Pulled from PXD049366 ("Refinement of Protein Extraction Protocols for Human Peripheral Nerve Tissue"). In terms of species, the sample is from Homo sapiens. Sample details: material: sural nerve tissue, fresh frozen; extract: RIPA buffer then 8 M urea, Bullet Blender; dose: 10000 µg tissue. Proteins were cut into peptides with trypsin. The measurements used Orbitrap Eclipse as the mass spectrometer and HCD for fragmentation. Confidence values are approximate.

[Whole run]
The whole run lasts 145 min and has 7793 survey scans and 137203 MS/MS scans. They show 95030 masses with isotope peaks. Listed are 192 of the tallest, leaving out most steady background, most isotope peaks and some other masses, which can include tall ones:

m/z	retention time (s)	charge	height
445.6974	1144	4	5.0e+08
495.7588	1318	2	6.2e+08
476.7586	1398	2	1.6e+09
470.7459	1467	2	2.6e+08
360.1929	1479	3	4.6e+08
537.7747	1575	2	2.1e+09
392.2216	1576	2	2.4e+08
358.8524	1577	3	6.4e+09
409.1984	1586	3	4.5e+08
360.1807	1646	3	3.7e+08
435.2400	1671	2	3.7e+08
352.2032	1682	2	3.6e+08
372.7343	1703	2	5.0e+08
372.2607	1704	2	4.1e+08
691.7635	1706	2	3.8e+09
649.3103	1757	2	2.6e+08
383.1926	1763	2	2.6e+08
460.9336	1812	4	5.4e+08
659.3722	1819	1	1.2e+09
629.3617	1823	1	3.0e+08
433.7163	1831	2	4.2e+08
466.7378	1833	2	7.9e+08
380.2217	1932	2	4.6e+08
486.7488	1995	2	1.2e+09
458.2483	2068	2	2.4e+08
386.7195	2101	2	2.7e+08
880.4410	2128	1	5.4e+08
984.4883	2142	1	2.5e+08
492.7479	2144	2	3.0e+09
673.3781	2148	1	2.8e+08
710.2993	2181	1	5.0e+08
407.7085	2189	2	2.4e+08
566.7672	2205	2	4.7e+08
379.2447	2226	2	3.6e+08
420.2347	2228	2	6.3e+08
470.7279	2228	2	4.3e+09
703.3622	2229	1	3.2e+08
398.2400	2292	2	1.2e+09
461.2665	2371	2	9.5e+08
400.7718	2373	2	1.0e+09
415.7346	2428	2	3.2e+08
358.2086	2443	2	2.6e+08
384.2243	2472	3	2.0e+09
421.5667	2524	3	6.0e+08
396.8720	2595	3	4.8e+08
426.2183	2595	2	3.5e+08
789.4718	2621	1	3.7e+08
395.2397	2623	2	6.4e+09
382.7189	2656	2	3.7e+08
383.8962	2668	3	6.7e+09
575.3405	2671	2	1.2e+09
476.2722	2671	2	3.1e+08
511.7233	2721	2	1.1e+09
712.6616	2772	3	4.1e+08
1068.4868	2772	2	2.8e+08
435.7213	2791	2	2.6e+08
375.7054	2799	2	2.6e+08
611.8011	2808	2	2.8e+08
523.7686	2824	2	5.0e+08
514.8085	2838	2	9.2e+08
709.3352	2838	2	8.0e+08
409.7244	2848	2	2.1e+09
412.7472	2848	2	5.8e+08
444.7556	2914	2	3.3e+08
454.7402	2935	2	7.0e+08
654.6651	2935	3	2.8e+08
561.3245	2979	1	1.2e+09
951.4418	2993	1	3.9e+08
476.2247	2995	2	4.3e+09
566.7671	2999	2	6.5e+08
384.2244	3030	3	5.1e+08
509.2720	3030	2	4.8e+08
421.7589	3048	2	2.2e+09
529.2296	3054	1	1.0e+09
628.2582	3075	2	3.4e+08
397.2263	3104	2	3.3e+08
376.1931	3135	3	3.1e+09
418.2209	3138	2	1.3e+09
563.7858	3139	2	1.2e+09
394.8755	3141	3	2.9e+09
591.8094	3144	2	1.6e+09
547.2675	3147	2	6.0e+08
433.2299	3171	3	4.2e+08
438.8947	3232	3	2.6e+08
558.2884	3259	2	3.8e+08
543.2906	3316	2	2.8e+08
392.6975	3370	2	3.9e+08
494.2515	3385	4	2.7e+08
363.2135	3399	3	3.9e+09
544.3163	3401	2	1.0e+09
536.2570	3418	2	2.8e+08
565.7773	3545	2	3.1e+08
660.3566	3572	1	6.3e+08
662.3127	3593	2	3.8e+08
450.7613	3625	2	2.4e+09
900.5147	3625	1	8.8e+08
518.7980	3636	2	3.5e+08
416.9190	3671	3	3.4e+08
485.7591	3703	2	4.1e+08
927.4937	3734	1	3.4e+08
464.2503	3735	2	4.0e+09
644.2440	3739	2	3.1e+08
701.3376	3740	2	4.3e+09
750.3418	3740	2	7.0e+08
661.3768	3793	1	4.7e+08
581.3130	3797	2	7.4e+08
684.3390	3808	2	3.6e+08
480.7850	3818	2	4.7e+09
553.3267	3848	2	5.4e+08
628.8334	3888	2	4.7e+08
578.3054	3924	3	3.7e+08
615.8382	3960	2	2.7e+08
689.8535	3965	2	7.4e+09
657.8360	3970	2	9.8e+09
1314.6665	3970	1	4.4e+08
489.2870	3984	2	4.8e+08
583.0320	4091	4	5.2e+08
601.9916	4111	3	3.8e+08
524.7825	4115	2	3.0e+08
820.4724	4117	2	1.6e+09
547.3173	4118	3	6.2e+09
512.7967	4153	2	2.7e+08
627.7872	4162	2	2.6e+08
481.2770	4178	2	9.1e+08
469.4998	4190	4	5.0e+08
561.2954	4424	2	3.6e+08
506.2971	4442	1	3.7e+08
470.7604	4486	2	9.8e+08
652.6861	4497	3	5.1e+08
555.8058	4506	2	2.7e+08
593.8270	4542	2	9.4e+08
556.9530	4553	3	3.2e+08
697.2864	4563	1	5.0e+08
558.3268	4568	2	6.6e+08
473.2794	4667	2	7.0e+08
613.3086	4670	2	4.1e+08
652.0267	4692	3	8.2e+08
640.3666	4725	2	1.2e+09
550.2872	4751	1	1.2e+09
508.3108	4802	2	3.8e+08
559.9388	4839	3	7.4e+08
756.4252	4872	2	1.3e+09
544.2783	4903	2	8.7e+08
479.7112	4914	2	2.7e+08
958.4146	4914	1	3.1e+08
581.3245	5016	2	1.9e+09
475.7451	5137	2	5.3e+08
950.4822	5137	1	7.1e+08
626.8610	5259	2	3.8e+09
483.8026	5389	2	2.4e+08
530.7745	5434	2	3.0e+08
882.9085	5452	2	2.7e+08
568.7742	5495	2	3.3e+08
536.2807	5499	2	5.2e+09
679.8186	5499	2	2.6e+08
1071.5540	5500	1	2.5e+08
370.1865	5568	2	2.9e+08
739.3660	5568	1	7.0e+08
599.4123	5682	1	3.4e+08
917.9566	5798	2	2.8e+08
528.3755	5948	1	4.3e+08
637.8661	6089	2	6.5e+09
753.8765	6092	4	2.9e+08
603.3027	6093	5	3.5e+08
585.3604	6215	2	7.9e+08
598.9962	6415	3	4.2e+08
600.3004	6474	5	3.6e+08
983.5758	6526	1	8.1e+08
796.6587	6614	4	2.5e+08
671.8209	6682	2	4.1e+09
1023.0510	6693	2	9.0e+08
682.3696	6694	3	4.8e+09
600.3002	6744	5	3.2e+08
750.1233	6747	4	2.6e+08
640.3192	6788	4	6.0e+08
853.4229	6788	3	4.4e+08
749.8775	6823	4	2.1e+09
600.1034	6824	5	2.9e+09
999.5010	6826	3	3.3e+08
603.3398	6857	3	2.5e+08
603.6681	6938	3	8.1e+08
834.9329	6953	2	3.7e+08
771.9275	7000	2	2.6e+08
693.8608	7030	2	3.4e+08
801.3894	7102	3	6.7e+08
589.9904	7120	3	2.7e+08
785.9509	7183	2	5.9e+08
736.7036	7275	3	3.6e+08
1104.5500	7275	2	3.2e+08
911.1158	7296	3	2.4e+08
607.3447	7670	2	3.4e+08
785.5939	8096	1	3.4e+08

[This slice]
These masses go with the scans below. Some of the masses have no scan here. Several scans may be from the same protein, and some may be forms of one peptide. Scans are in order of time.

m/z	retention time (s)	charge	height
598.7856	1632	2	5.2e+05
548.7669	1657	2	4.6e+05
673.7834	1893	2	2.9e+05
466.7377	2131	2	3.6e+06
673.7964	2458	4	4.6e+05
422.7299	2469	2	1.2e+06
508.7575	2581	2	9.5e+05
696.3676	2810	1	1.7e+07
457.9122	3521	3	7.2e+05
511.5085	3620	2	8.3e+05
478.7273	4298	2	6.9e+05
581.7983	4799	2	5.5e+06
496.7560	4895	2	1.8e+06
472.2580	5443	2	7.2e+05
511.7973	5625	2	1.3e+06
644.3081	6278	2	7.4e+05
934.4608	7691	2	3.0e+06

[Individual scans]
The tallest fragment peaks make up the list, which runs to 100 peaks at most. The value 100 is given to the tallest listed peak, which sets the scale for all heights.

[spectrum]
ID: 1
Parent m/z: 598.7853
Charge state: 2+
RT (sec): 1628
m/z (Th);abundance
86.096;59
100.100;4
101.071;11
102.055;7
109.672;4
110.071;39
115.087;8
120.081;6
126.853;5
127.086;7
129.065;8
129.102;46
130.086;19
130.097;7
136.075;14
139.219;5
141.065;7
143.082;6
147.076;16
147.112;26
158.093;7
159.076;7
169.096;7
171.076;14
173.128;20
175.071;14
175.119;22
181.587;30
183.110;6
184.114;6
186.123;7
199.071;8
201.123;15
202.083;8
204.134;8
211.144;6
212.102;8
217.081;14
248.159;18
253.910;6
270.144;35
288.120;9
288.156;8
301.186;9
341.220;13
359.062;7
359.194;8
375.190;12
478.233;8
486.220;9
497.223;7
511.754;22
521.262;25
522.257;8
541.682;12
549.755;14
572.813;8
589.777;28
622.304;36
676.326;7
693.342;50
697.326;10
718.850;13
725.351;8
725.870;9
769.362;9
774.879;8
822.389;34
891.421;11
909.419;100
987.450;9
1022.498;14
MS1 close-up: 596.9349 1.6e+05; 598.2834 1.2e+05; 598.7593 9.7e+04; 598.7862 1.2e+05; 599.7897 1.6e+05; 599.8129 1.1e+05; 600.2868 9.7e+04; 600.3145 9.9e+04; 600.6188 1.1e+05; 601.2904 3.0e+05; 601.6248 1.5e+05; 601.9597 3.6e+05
Interpretation: SSISEATGSETK - 99%
Fragment annotation:
- 147.11: y1
- 248.16: y2
- 521.26: y5
- 622.30: y6
- 693.34: y7
- 822.39: y8
- 909.42: y9
- 1022.50: y10
- 511.75: y10^2
- 175.07: b2
- 288.16: b3
- 375.19: b4
- 676.33: b7
- 129.10: y1-H2O
- 130.09: y1-NH3
- 359.19: y3-H2O
- 891.42: y9-H2O
- 270.14: b3-H2O
- 486.22: b5-H2O
- 147.08: a2
- 589.78: prec-H2O^2
- 141.07: int. TG-H2O
- 159.08: int. TG
- 173.13: int. SI-CO
- 199.07: int. SE-H2O
- 201.12: int. SI
- 217.08: int. SE
- 288.12: int. SEA
- 86.10: imm L/I
- 102.06: imm E

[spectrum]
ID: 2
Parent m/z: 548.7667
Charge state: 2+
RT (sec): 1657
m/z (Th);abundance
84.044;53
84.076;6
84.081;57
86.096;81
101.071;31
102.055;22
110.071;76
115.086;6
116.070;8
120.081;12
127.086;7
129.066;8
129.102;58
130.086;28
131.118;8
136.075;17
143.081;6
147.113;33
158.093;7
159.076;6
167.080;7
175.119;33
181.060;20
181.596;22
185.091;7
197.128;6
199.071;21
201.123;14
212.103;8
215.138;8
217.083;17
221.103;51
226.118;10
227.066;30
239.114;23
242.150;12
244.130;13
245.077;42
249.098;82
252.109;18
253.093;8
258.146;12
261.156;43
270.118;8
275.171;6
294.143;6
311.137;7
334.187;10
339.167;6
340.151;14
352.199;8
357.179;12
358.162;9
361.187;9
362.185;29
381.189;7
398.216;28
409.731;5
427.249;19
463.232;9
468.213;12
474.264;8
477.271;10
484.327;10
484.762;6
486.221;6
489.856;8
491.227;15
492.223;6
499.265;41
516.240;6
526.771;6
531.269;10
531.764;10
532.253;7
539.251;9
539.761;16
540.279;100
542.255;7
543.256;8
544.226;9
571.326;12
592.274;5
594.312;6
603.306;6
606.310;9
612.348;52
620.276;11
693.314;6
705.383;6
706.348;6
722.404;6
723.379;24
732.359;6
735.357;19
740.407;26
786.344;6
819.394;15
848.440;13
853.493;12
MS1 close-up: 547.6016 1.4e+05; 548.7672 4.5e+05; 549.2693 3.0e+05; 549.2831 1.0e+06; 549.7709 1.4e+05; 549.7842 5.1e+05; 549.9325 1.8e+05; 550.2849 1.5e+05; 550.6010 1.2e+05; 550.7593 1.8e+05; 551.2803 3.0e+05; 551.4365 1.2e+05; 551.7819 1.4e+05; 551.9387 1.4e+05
Interpretation: [Gln->pyro-Glu]-QHLEETTQK - 99%
Fragment annotation:
- 147.11: y1
- 275.17: y2
- 477.27: y4
- 606.31: y5
- 735.36: y6
- 848.44: y7
- 249.10: b2
- 362.19: b3
- 491.23: b4
- 620.28: b5
- 129.10: y1-H2O
- 130.09: y1-NH3
- 258.15: y2-NH3
- 84.04: a1
- 221.10: a2
- 334.19: a3
- 463.23: a4
- 592.27: a5
- 539.76: prec-H2O^2
- 84.08: imm K-NH3
- 86.10: imm L/I
- 101.07: imm Q
- 102.06: imm E
- 110.07: imm H

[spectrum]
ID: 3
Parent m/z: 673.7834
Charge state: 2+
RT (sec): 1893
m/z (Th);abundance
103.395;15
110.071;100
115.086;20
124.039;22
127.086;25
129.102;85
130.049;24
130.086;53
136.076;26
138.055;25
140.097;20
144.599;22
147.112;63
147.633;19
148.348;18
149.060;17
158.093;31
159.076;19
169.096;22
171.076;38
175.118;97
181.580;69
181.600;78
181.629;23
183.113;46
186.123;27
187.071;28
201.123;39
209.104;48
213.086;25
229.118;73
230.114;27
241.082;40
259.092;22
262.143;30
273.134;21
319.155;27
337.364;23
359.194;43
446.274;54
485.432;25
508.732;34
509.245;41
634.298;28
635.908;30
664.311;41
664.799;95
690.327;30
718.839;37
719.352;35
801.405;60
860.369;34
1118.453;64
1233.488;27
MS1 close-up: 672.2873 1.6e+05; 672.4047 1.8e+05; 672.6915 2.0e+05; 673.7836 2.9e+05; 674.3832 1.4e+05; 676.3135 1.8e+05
Interpretation: LDEEEEENPDK - 99%
Fragment annotation:
- 147.11: y1
- 262.14: y2
- 359.19: y3
- 860.37: y7
- 1118.45: y9
- 1233.49: y10
- 229.12: b2
- 129.10: y1-H2O
- 130.09: y1-NH3
- 201.12: a2

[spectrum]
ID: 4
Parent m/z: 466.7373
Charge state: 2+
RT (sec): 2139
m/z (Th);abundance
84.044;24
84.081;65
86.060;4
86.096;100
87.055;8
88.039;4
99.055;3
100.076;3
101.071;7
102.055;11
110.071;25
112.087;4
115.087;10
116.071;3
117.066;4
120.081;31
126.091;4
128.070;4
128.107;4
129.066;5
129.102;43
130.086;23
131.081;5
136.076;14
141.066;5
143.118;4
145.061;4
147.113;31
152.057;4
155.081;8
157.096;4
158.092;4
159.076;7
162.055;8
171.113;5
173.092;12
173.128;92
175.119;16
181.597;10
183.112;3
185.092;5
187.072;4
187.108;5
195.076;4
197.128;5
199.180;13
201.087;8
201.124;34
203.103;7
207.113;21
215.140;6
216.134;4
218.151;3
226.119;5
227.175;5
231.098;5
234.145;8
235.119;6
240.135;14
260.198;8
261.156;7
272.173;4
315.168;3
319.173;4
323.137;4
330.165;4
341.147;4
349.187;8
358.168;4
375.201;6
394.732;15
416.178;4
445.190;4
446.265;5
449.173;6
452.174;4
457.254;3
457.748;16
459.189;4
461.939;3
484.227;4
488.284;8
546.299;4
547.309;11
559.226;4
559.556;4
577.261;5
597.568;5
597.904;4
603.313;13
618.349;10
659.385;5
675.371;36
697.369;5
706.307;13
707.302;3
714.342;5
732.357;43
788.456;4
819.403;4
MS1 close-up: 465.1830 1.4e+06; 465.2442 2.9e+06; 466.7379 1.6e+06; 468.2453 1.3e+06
Interpretation: SLEDLNNK - 99%
Fragment annotation:
- 147.11: y1
- 261.16: y2
- 375.20: y3
- 488.28: y4
- 603.31: y5
- 732.36: y6
- 201.12: b2
- 330.17: b3
- 445.19: b4
- 129.10: y1-H2O
- 130.09: y1-NH3
- 358.17: y3-NH3
- 714.34: y6-H2O
- 183.11: b2-H2O
- 173.13: a2
- 84.04: imm E-H2O
- 84.08: imm K-NH3
- 86.10: imm L/I
- 87.06: imm N
- 88.04: imm D
- 102.06: imm E

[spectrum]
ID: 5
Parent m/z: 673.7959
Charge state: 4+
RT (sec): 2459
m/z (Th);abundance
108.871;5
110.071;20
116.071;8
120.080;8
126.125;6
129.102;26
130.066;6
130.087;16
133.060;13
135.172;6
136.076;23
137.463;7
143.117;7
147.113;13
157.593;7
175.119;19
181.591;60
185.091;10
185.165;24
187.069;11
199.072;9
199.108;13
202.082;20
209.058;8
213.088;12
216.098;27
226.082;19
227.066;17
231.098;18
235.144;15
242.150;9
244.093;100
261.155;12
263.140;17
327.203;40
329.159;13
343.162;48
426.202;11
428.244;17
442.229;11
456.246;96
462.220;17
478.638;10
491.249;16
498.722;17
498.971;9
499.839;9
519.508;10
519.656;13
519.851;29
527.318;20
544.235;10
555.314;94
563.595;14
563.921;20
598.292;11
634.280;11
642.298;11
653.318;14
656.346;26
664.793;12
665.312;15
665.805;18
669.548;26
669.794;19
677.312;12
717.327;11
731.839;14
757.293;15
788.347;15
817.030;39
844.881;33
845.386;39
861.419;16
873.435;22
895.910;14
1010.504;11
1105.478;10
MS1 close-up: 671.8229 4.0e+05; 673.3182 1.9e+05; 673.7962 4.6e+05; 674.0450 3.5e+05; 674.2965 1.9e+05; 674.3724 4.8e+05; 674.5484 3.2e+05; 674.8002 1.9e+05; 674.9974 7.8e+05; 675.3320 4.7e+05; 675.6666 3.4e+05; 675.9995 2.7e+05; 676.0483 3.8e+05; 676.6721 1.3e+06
Interpretation: DQSNVTEETPEGEEHHPVADTENK - 90%
Fragment annotation:
- 147.11: y1
- 261.16: y2
- 491.25: y4
- 677.31: y6
- 873.44: y8
- 1010.50: y9
- 426.20: y11^3
- 731.84: y13^2
- 844.88: y15^2
- 563.60: y15^3
- 817.03: y22^3
- 244.09: b2
- 544.24: b5
- 129.10: y1-H2O
- 130.09: y1-NH3
- 226.08: b2-H2O
- 227.07: b2-NH3
- 757.29: b7-NH3
- 216.10: a2
- 669.55: prec-NH3^4
- 110.07: imm H
- 669.79: prec-NH3^4 iso1
- 845.39: y15^2 iso1

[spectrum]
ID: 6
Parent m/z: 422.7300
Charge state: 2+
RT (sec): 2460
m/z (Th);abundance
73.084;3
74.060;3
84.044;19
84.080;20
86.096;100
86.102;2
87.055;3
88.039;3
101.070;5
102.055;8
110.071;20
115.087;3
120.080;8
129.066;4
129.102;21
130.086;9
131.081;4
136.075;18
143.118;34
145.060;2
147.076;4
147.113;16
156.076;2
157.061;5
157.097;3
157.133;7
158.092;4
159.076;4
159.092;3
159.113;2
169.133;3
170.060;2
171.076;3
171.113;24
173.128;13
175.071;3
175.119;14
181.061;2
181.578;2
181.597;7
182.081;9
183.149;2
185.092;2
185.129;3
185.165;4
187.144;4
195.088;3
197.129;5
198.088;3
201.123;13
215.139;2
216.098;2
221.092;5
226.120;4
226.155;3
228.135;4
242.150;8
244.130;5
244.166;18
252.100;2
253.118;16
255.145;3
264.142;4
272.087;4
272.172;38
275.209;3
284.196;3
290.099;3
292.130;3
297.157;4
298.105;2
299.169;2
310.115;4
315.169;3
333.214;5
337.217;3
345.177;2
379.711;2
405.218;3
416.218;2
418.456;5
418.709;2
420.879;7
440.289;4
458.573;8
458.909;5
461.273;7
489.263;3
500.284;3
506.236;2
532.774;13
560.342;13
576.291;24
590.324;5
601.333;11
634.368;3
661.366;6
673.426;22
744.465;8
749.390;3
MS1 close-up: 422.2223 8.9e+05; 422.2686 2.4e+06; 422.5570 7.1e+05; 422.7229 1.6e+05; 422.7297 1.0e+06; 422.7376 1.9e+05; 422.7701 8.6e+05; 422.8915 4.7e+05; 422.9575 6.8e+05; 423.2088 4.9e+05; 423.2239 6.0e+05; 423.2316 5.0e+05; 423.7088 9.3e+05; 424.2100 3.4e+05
Interpretation: SGVTLDPR - 45%; other - 55%
Fragment annotation:
- 175.12: y1
- 272.17: y2
- 500.28: y4
- 601.33: y5
- 145.06: b2
- 244.13: b3
- 345.18: b4
- 158.09: y1-NH3
- 255.15: y2-NH3
- 226.12: b3-H2O
- 74.06: imm T
- 86.10: imm L/I
- 88.04: imm D

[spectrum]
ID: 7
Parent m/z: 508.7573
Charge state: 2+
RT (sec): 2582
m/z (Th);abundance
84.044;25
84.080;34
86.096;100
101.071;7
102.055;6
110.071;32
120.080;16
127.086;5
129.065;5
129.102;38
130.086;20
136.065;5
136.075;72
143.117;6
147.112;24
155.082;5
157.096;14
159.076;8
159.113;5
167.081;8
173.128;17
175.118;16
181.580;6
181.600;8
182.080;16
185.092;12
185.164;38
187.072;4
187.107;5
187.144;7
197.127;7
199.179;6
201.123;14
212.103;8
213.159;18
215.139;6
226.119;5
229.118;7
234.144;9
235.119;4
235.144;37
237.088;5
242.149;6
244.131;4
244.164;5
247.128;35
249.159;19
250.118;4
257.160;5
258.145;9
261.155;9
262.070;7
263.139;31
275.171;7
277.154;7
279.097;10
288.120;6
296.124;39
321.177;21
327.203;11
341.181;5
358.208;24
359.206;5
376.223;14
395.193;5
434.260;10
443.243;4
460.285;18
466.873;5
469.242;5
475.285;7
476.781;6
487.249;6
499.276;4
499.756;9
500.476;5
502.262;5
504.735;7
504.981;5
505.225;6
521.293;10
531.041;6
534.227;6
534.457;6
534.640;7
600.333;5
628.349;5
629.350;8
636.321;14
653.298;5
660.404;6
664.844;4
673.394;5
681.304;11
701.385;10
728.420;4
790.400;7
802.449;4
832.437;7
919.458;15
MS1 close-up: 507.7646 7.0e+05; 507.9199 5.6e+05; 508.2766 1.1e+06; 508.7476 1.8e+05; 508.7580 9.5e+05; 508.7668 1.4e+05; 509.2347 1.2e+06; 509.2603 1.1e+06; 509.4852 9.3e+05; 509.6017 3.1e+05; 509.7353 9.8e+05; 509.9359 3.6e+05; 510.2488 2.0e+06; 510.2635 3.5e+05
Interpretation: PSMTLEPNK - 99%
Fragment annotation:
- 147.11: y1
- 261.16: y2
- 358.21: y3
- 487.25: y4
- 244.13: y4^2
- 600.33: y5
- 701.39: y6
- 832.44: y7
- 919.46: y8
- 185.09: b2
- 129.10: y1-H2O
- 130.09: y1-NH3
- 341.18: y3-NH3
- 469.24: y4-H2O
- 235.12: y4-H2O^2
- 167.08: b2-H2O
- 157.10: a2
- 499.76: prec-H2O^2
- 84.04: imm E-H2O
- 84.08: imm K-NH3
- 86.10: imm L/I
- 102.06: imm E

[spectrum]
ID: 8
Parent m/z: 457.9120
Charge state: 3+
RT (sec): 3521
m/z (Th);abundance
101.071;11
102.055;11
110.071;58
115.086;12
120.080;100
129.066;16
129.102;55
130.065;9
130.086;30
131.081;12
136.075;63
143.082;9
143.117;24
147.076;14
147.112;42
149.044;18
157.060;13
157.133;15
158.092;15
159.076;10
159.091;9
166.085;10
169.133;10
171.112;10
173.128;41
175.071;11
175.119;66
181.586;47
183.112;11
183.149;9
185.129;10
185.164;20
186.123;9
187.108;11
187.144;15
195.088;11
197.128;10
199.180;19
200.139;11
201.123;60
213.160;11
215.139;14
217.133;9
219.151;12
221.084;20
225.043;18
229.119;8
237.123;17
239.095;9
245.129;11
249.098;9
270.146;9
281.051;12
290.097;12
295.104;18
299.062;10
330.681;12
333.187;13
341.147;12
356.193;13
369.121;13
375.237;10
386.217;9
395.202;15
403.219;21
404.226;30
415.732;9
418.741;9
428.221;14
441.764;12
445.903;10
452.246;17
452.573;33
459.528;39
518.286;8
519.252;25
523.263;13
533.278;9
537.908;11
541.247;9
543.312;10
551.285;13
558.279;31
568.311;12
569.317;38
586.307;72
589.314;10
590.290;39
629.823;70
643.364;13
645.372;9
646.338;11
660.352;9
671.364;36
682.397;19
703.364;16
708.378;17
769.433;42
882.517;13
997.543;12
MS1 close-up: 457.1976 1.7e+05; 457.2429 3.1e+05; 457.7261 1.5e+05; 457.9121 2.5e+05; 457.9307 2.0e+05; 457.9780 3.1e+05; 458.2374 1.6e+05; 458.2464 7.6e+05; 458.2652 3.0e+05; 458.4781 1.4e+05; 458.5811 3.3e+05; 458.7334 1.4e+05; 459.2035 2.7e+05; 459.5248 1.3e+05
Interpretation: ISSSDLSLGHVTR - 99%
Fragment annotation:
- 175.12: y1
- 375.24: y3
- 569.32: y5
- 682.40: y6
- 769.43: y7
- 882.52: y8
- 441.76: y8^2
- 997.54: y9
- 586.31: y11^2
- 629.82: y12^2
- 201.12: b2
- 158.09: y1-NH3
- 333.19: y6-NH3^2
- 183.11: b2-H2O
- 270.15: b3-H2O
- 173.13: a2
- 290.10: int. SSD
- 395.20: int. SLGH
- 110.07: imm H

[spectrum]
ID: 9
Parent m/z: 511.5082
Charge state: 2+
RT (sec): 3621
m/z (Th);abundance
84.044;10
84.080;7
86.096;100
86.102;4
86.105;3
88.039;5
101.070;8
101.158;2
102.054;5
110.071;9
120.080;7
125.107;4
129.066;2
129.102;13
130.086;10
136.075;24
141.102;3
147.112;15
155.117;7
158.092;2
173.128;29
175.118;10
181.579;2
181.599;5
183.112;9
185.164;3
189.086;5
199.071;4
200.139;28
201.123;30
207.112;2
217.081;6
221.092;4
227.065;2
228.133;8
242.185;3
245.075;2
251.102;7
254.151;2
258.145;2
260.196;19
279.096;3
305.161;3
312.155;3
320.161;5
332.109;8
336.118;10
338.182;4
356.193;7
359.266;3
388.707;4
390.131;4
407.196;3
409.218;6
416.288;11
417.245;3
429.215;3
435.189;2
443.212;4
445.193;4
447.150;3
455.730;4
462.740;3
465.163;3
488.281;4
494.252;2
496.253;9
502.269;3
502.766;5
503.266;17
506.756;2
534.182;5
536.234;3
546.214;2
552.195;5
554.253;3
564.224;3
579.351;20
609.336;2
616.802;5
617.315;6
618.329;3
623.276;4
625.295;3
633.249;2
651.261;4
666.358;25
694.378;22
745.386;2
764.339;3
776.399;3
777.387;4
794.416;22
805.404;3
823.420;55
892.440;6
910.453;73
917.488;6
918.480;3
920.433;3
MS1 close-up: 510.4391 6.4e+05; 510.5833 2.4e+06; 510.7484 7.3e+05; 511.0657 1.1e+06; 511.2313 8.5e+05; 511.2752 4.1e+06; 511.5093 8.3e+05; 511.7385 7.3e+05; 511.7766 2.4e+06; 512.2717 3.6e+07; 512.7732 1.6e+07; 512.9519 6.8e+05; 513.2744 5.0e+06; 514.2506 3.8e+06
Interpretation: not identified
Several fragments fit a peptide of similar m/z: LSEDYGVLK (2+), giving y1 147.11, b2 201.12, y2 260.20, y3 359.27, y4 416.29, b4 445.19, y5 579.35, y6 694.38, y7 823.42, y8 910.45

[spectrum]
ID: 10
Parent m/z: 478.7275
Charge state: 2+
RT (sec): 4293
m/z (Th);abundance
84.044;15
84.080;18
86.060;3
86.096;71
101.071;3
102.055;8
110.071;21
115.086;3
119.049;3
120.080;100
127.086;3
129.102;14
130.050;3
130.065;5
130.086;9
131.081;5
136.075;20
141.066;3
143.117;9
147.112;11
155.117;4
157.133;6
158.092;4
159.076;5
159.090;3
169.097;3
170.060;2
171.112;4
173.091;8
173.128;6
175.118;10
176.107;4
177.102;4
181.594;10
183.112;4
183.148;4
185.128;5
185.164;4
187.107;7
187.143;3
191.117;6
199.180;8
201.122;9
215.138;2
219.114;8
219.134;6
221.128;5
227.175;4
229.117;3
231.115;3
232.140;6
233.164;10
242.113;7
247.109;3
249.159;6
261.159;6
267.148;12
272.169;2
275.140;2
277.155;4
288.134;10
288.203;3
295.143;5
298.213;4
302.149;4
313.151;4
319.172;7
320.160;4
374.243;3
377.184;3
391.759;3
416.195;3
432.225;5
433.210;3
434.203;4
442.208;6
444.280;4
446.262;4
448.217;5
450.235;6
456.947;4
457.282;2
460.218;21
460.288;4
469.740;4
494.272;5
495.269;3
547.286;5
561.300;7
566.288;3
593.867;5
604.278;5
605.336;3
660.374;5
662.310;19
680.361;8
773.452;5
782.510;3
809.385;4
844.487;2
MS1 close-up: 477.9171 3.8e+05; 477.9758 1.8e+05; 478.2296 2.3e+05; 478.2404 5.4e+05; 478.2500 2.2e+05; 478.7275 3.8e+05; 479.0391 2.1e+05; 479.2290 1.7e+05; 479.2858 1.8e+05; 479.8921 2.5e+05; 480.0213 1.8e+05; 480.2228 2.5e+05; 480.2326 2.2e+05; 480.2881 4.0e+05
Interpretation: FFDIDSGR - 99%
Fragment annotation:
- 175.12: y1
- 232.14: y2
- 319.17: y3
- 434.20: y4
- 547.29: y5
- 662.31: y6
- 809.39: y7
- 295.14: b2
- 158.09: y1-NH3
- 302.15: y3-NH3
- 416.20: y4-H2O
- 267.15: a2
- 86.10: imm L/I
- 120.08: imm F
Probable co-eluting peptide: IALVITDGR (2+), giving b2 185.13, b3 298.21, y4 448.22, y5 561.30, y7 773.45, y8 844.49

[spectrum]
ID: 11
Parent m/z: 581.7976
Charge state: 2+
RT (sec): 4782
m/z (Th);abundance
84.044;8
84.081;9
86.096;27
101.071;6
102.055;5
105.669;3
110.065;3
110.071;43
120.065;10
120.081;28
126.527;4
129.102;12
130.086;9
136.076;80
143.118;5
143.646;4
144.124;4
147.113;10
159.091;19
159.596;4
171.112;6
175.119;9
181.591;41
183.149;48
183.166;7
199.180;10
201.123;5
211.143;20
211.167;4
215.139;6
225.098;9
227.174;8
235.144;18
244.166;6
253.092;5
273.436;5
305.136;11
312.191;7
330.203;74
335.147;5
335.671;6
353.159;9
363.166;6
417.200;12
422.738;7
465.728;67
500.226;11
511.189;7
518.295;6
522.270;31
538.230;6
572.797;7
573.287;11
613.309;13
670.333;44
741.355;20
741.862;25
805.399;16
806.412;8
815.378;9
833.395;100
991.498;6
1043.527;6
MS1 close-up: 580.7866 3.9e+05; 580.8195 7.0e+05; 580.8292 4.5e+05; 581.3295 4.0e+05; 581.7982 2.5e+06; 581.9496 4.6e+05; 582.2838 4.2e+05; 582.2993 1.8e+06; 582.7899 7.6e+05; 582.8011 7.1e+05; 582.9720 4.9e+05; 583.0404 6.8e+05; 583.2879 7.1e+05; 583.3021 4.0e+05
Interpretation: HSQFIGYPIT - 85%; HSQFLGYPIT - 15%
The sequence fits with Ile and with Leu.
Fragment annotation (first sequence):
- 120.07: y1
- 330.20: y3
- 225.10: b2
- 353.16: b3
- 500.23: b4
- 613.31: b5
- 670.33: b6
- 335.67: b6^2
- 833.40: b7
- 417.20: b7^2
- 465.73: b8^2
- 1043.53: b9
- 522.27: b9^2
- 102.06: y1-H2O
- 215.14: y2-H2O
- 312.19: y3-H2O
- 335.15: b3-H2O
- 815.38: b7-H2O
- 805.40: a7
- 572.80: prec-H2O^2
- 573.29: prec-NH3^2
- 143.12: int. IG-CO
- 171.11: int. IG
- 183.15: int. PI-CO
- 211.14: int. PI
- 363.17: int. SQF
- 84.04: imm Q-NH3
- 86.10: imm L/I
- 101.07: imm Q
- 110.07: imm H
- 120.08: imm F
- 136.08: imm Y

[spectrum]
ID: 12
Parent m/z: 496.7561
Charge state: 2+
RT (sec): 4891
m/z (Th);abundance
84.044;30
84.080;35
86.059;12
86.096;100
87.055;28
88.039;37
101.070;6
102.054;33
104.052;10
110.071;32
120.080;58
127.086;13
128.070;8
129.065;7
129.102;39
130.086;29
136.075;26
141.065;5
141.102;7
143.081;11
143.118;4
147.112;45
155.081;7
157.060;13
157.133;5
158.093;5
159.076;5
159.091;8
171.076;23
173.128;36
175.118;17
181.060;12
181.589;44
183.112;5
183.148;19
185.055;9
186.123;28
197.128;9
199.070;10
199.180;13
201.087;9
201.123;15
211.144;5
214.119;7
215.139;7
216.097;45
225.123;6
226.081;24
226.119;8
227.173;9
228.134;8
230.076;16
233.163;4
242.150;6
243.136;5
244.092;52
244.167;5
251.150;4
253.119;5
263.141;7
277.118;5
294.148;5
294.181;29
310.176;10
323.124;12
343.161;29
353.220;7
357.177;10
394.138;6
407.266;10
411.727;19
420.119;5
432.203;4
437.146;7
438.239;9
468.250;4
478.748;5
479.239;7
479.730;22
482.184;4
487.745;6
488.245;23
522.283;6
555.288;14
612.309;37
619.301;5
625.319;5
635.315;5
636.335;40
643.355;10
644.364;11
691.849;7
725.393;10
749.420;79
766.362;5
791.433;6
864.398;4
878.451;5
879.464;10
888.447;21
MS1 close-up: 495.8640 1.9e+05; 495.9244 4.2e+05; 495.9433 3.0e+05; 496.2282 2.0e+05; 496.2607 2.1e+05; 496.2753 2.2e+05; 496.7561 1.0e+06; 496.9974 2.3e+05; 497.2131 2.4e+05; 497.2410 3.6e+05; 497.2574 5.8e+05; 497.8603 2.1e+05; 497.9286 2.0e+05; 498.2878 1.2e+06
Interpretation: NELNDLFK - 99%
Fragment annotation:
- 147.11: y1
- 294.18: y2
- 407.27: y3
- 522.28: y4
- 636.34: y5
- 749.42: y6
- 878.45: y7
- 244.09: b2
- 357.18: b3
- 129.10: y1-H2O
- 130.09: y1-NH3
- 619.30: y5-NH3
- 226.08: b2-H2O
- 87.06: a1
- 216.10: a2
- 487.75: prec-H2O^2
- 488.25: prec-NH3^2
- 343.16: int. LND
- 84.04: imm E-H2O
- 84.08: imm K-NH3
- 86.10: imm L/I
- 88.04: imm D
- 102.05: imm E
- 120.08: imm F

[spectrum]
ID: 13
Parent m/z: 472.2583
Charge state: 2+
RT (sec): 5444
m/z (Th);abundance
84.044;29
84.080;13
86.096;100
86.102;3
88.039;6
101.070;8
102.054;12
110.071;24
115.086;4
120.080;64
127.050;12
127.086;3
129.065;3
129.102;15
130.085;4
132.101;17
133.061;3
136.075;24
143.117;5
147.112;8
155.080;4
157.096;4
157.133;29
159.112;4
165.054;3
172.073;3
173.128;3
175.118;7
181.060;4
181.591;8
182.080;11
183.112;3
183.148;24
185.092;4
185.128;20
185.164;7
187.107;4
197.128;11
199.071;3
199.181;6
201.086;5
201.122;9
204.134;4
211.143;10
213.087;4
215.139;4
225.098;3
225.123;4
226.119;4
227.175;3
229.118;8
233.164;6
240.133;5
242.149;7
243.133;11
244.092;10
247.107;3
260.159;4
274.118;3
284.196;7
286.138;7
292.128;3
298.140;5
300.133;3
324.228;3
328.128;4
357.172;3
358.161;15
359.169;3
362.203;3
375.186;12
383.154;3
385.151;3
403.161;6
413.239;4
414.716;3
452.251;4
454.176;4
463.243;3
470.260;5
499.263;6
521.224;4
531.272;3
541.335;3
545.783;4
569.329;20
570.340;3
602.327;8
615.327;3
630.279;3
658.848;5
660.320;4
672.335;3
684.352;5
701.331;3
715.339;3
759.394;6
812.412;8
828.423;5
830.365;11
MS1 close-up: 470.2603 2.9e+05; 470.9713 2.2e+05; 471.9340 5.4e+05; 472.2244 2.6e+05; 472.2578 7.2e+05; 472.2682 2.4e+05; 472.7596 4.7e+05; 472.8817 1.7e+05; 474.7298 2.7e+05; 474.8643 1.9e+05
Interpretation: ALVEGVDQL - 99%
Fragment annotation:
- 132.10: y1
- 260.16: y2
- 375.19: y3
- 531.27: y5
- 660.32: y6
- 759.39: y7
- 185.13: b2
- 284.20: b3
- 413.24: b4
- 470.26: b5
- 569.33: b6
- 684.35: b7
- 812.41: b8
- 242.15: y2-H2O
- 243.13: y2-NH3
- 357.17: y3-H2O
- 358.16: y3-NH3
- 452.25: b5-H2O
- 157.13: a2
- 541.34: a6
- 286.14: int. VEG
- 84.04: imm E-H2O
- 86.10: imm L/I
- 88.04: imm D
- 101.07: imm Q
- 102.05: imm E

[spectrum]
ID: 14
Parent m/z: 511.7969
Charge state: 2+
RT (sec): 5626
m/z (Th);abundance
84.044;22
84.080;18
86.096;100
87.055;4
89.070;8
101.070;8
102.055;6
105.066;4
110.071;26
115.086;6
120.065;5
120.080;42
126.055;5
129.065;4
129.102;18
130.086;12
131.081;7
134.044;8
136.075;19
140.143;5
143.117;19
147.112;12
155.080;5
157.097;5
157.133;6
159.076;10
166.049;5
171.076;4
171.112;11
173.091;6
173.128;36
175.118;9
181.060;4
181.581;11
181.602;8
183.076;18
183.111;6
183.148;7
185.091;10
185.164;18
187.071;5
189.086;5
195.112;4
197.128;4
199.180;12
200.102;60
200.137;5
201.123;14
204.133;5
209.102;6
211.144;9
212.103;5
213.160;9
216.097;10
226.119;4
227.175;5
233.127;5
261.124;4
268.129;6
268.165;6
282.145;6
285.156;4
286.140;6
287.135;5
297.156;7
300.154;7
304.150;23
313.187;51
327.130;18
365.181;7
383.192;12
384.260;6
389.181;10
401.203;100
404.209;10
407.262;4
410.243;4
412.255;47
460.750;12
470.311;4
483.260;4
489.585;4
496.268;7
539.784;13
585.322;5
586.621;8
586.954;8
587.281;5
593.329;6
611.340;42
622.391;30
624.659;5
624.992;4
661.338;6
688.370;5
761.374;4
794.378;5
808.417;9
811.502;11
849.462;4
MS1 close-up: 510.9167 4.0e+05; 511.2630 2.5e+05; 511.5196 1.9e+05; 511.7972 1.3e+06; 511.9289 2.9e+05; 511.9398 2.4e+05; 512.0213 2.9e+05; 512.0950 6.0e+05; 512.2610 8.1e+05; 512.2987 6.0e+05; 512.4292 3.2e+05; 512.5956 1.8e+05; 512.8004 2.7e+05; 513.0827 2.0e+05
Interpretation: AQLVPLPPST - 99%
Fragment annotation:
- 120.07: y1
- 304.15: y3
- 401.20: y4
- 611.34: y6
- 200.10: b2
- 313.19: b3
- 412.26: b4
- 622.39: b6
- 102.06: y1-H2O
- 189.09: y2-H2O
- 286.14: y3-H2O
- 383.19: y4-H2O
- 593.33: y6-H2O
- 183.08: b2-NH3
- 384.26: a4
- 157.10: int. PS-CO
- 183.15: int. PL-CO
- 185.09: int. PS
- 185.16: int. LV-CO
- 195.11: int. PP
- 197.13: int. VP
- 211.14: int. PL
- 213.16: int. LV
- 282.15: int. PPS
- 407.26: int. VPLP
- 84.04: imm Q-NH3
- 86.10: imm L/I
- 101.07: imm Q

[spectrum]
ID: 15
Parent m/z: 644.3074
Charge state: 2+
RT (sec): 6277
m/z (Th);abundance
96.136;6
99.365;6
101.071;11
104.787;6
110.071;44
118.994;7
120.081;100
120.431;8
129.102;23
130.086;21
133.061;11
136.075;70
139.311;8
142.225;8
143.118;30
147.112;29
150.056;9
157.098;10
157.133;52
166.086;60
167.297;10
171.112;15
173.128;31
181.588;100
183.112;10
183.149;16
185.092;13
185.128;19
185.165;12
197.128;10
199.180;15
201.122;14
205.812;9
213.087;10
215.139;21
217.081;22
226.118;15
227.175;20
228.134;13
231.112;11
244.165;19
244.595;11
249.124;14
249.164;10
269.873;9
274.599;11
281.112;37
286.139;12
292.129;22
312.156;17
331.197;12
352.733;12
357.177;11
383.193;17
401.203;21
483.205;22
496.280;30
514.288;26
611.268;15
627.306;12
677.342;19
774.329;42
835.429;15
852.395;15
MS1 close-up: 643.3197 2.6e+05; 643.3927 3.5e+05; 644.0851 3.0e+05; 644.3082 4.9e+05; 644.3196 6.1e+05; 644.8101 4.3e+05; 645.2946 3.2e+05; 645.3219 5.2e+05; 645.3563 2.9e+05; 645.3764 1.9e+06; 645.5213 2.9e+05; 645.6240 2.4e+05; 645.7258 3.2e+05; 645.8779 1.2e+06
Interpretation: AIDTIYQTTDF - 99%
Fragment annotation:
- 166.09: y1
- 281.11: y2
- 483.21: y4
- 611.27: y5
- 774.33: y6
- 185.13: b2
- 401.20: b4
- 514.29: b5
- 677.34: b6
- 383.19: b4-H2O
- 496.28: b5-H2O
- 157.13: a2
- 101.07: imm Q
- 120.08: imm F
- 136.08: imm Y

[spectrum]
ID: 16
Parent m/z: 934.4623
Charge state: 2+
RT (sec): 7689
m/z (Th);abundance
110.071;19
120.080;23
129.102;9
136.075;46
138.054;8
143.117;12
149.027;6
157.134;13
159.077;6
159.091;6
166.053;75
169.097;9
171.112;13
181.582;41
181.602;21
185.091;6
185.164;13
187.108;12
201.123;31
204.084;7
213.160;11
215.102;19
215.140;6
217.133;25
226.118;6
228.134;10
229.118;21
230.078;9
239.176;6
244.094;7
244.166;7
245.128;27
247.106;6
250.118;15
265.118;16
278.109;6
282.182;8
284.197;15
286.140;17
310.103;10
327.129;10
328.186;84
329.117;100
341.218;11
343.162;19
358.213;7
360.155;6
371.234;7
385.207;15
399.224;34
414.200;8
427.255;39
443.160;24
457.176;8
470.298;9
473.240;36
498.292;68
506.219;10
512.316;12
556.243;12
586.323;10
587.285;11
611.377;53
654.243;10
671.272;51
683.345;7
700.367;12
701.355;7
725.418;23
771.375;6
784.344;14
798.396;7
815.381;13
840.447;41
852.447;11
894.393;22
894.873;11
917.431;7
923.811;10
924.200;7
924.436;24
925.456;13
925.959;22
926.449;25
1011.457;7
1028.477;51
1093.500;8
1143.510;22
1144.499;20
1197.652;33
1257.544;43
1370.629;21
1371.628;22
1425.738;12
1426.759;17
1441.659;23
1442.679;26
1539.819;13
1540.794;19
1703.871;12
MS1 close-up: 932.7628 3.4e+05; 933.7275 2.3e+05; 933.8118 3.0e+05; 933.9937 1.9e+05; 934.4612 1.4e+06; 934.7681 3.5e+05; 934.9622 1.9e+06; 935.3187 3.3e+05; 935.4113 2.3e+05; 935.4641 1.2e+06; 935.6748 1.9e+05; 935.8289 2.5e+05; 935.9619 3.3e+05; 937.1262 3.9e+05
Interpretation: VDIVAINDPFIDLNYM[Oxidation] - 99%
Fragment annotation:
- 166.05: y1
- 329.12: y2
- 443.16: y3
- 556.24: y4
- 671.27: y5
- 1028.48: y8
- 1143.51: y9
- 1257.54: y10
- 1370.63: y11
- 1441.66: y12
- 215.10: b2
- 328.19: b3
- 427.26: b4
- 498.29: b5
- 611.38: b6
- 725.42: b7
- 840.45: b8
- 1197.65: b11
- 265.12: y2-CH4SO
- 654.24: y5-NH3
- 1011.46: y8-NH3
- 187.11: a2
- 470.30: a5
- 925.46: prec-H2O^2
- 143.12: int. VA-CO
- 171.11: int. VA
- 185.16: int. IV-CO
- 201.12: int. DI-CO
- 213.16: int. IV
- 217.13: int. PF-CO
- 228.13: int. IN
- 229.12: int. DI
- 230.08: int. ND
- 245.13: int. PF
- 284.20: int. IVA
- 327.13: int. NDP
- 343.16: int. IND
- 358.21: int. PFI
- 360.16: int. DPF
- 399.22: int. DIVA
- 414.20: int. AIND
- 473.24: int. DPFI
- 586.32: int. PFIDL
- 700.37: int. PFIDLN
- 120.08: imm F
- 136.08: imm Y
- 925.96: prec-H2O^2 iso1
- 1371.63: y11 iso1

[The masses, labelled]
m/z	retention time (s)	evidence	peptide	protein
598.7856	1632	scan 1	SSISEATGSETK	PAFAH1B1
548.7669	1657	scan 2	[Gln->pyro-Glu]-QHLEETTQK	TPR
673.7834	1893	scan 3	LDEEEEENPDK	ATP2B4
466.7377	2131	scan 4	SLEDLNNK	C5
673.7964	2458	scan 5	DQSNVTEETPEGEEHHPVADTENK	SERBP1
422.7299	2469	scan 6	SGVTLDPR (only a guess)	C5, if the peptide is right
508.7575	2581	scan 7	PSMTLEPNK	CD276
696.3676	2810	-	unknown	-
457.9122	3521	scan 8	ISSSDLSLGHVTR	SHPK
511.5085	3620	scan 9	unknown	-
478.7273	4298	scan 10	FFDIDSGR	ATP2B4 (or a close relative)
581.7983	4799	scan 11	HSQFIGYPIT	HSP90AA1 (or a close relative)
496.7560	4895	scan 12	NELNDLFK	LCP1
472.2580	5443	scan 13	ALVEGVDQL	C5
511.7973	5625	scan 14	AQLVPLPPST	AHSG
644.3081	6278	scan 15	AIDTIYQTTDF	ADAM10
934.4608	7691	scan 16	VDIVAINDPFIDLNYM[Oxidation]	GAPDH

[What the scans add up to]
- Scans 3 and 10: 2 peptides of Plasma membrane calcium-transporting ATPase 4 (ATP2B4, P23634). These scans cover residues 941-948 and 1184-1194 of its 1241 residues. 1 of the peptides could also come from a close relative.
- Scans 4 and 13: 2 peptides of Complement C5 (C5, P01031). These scans cover residues 314-321 and 1441-1449 of its 1676 residues. Scan 6 may belong here too.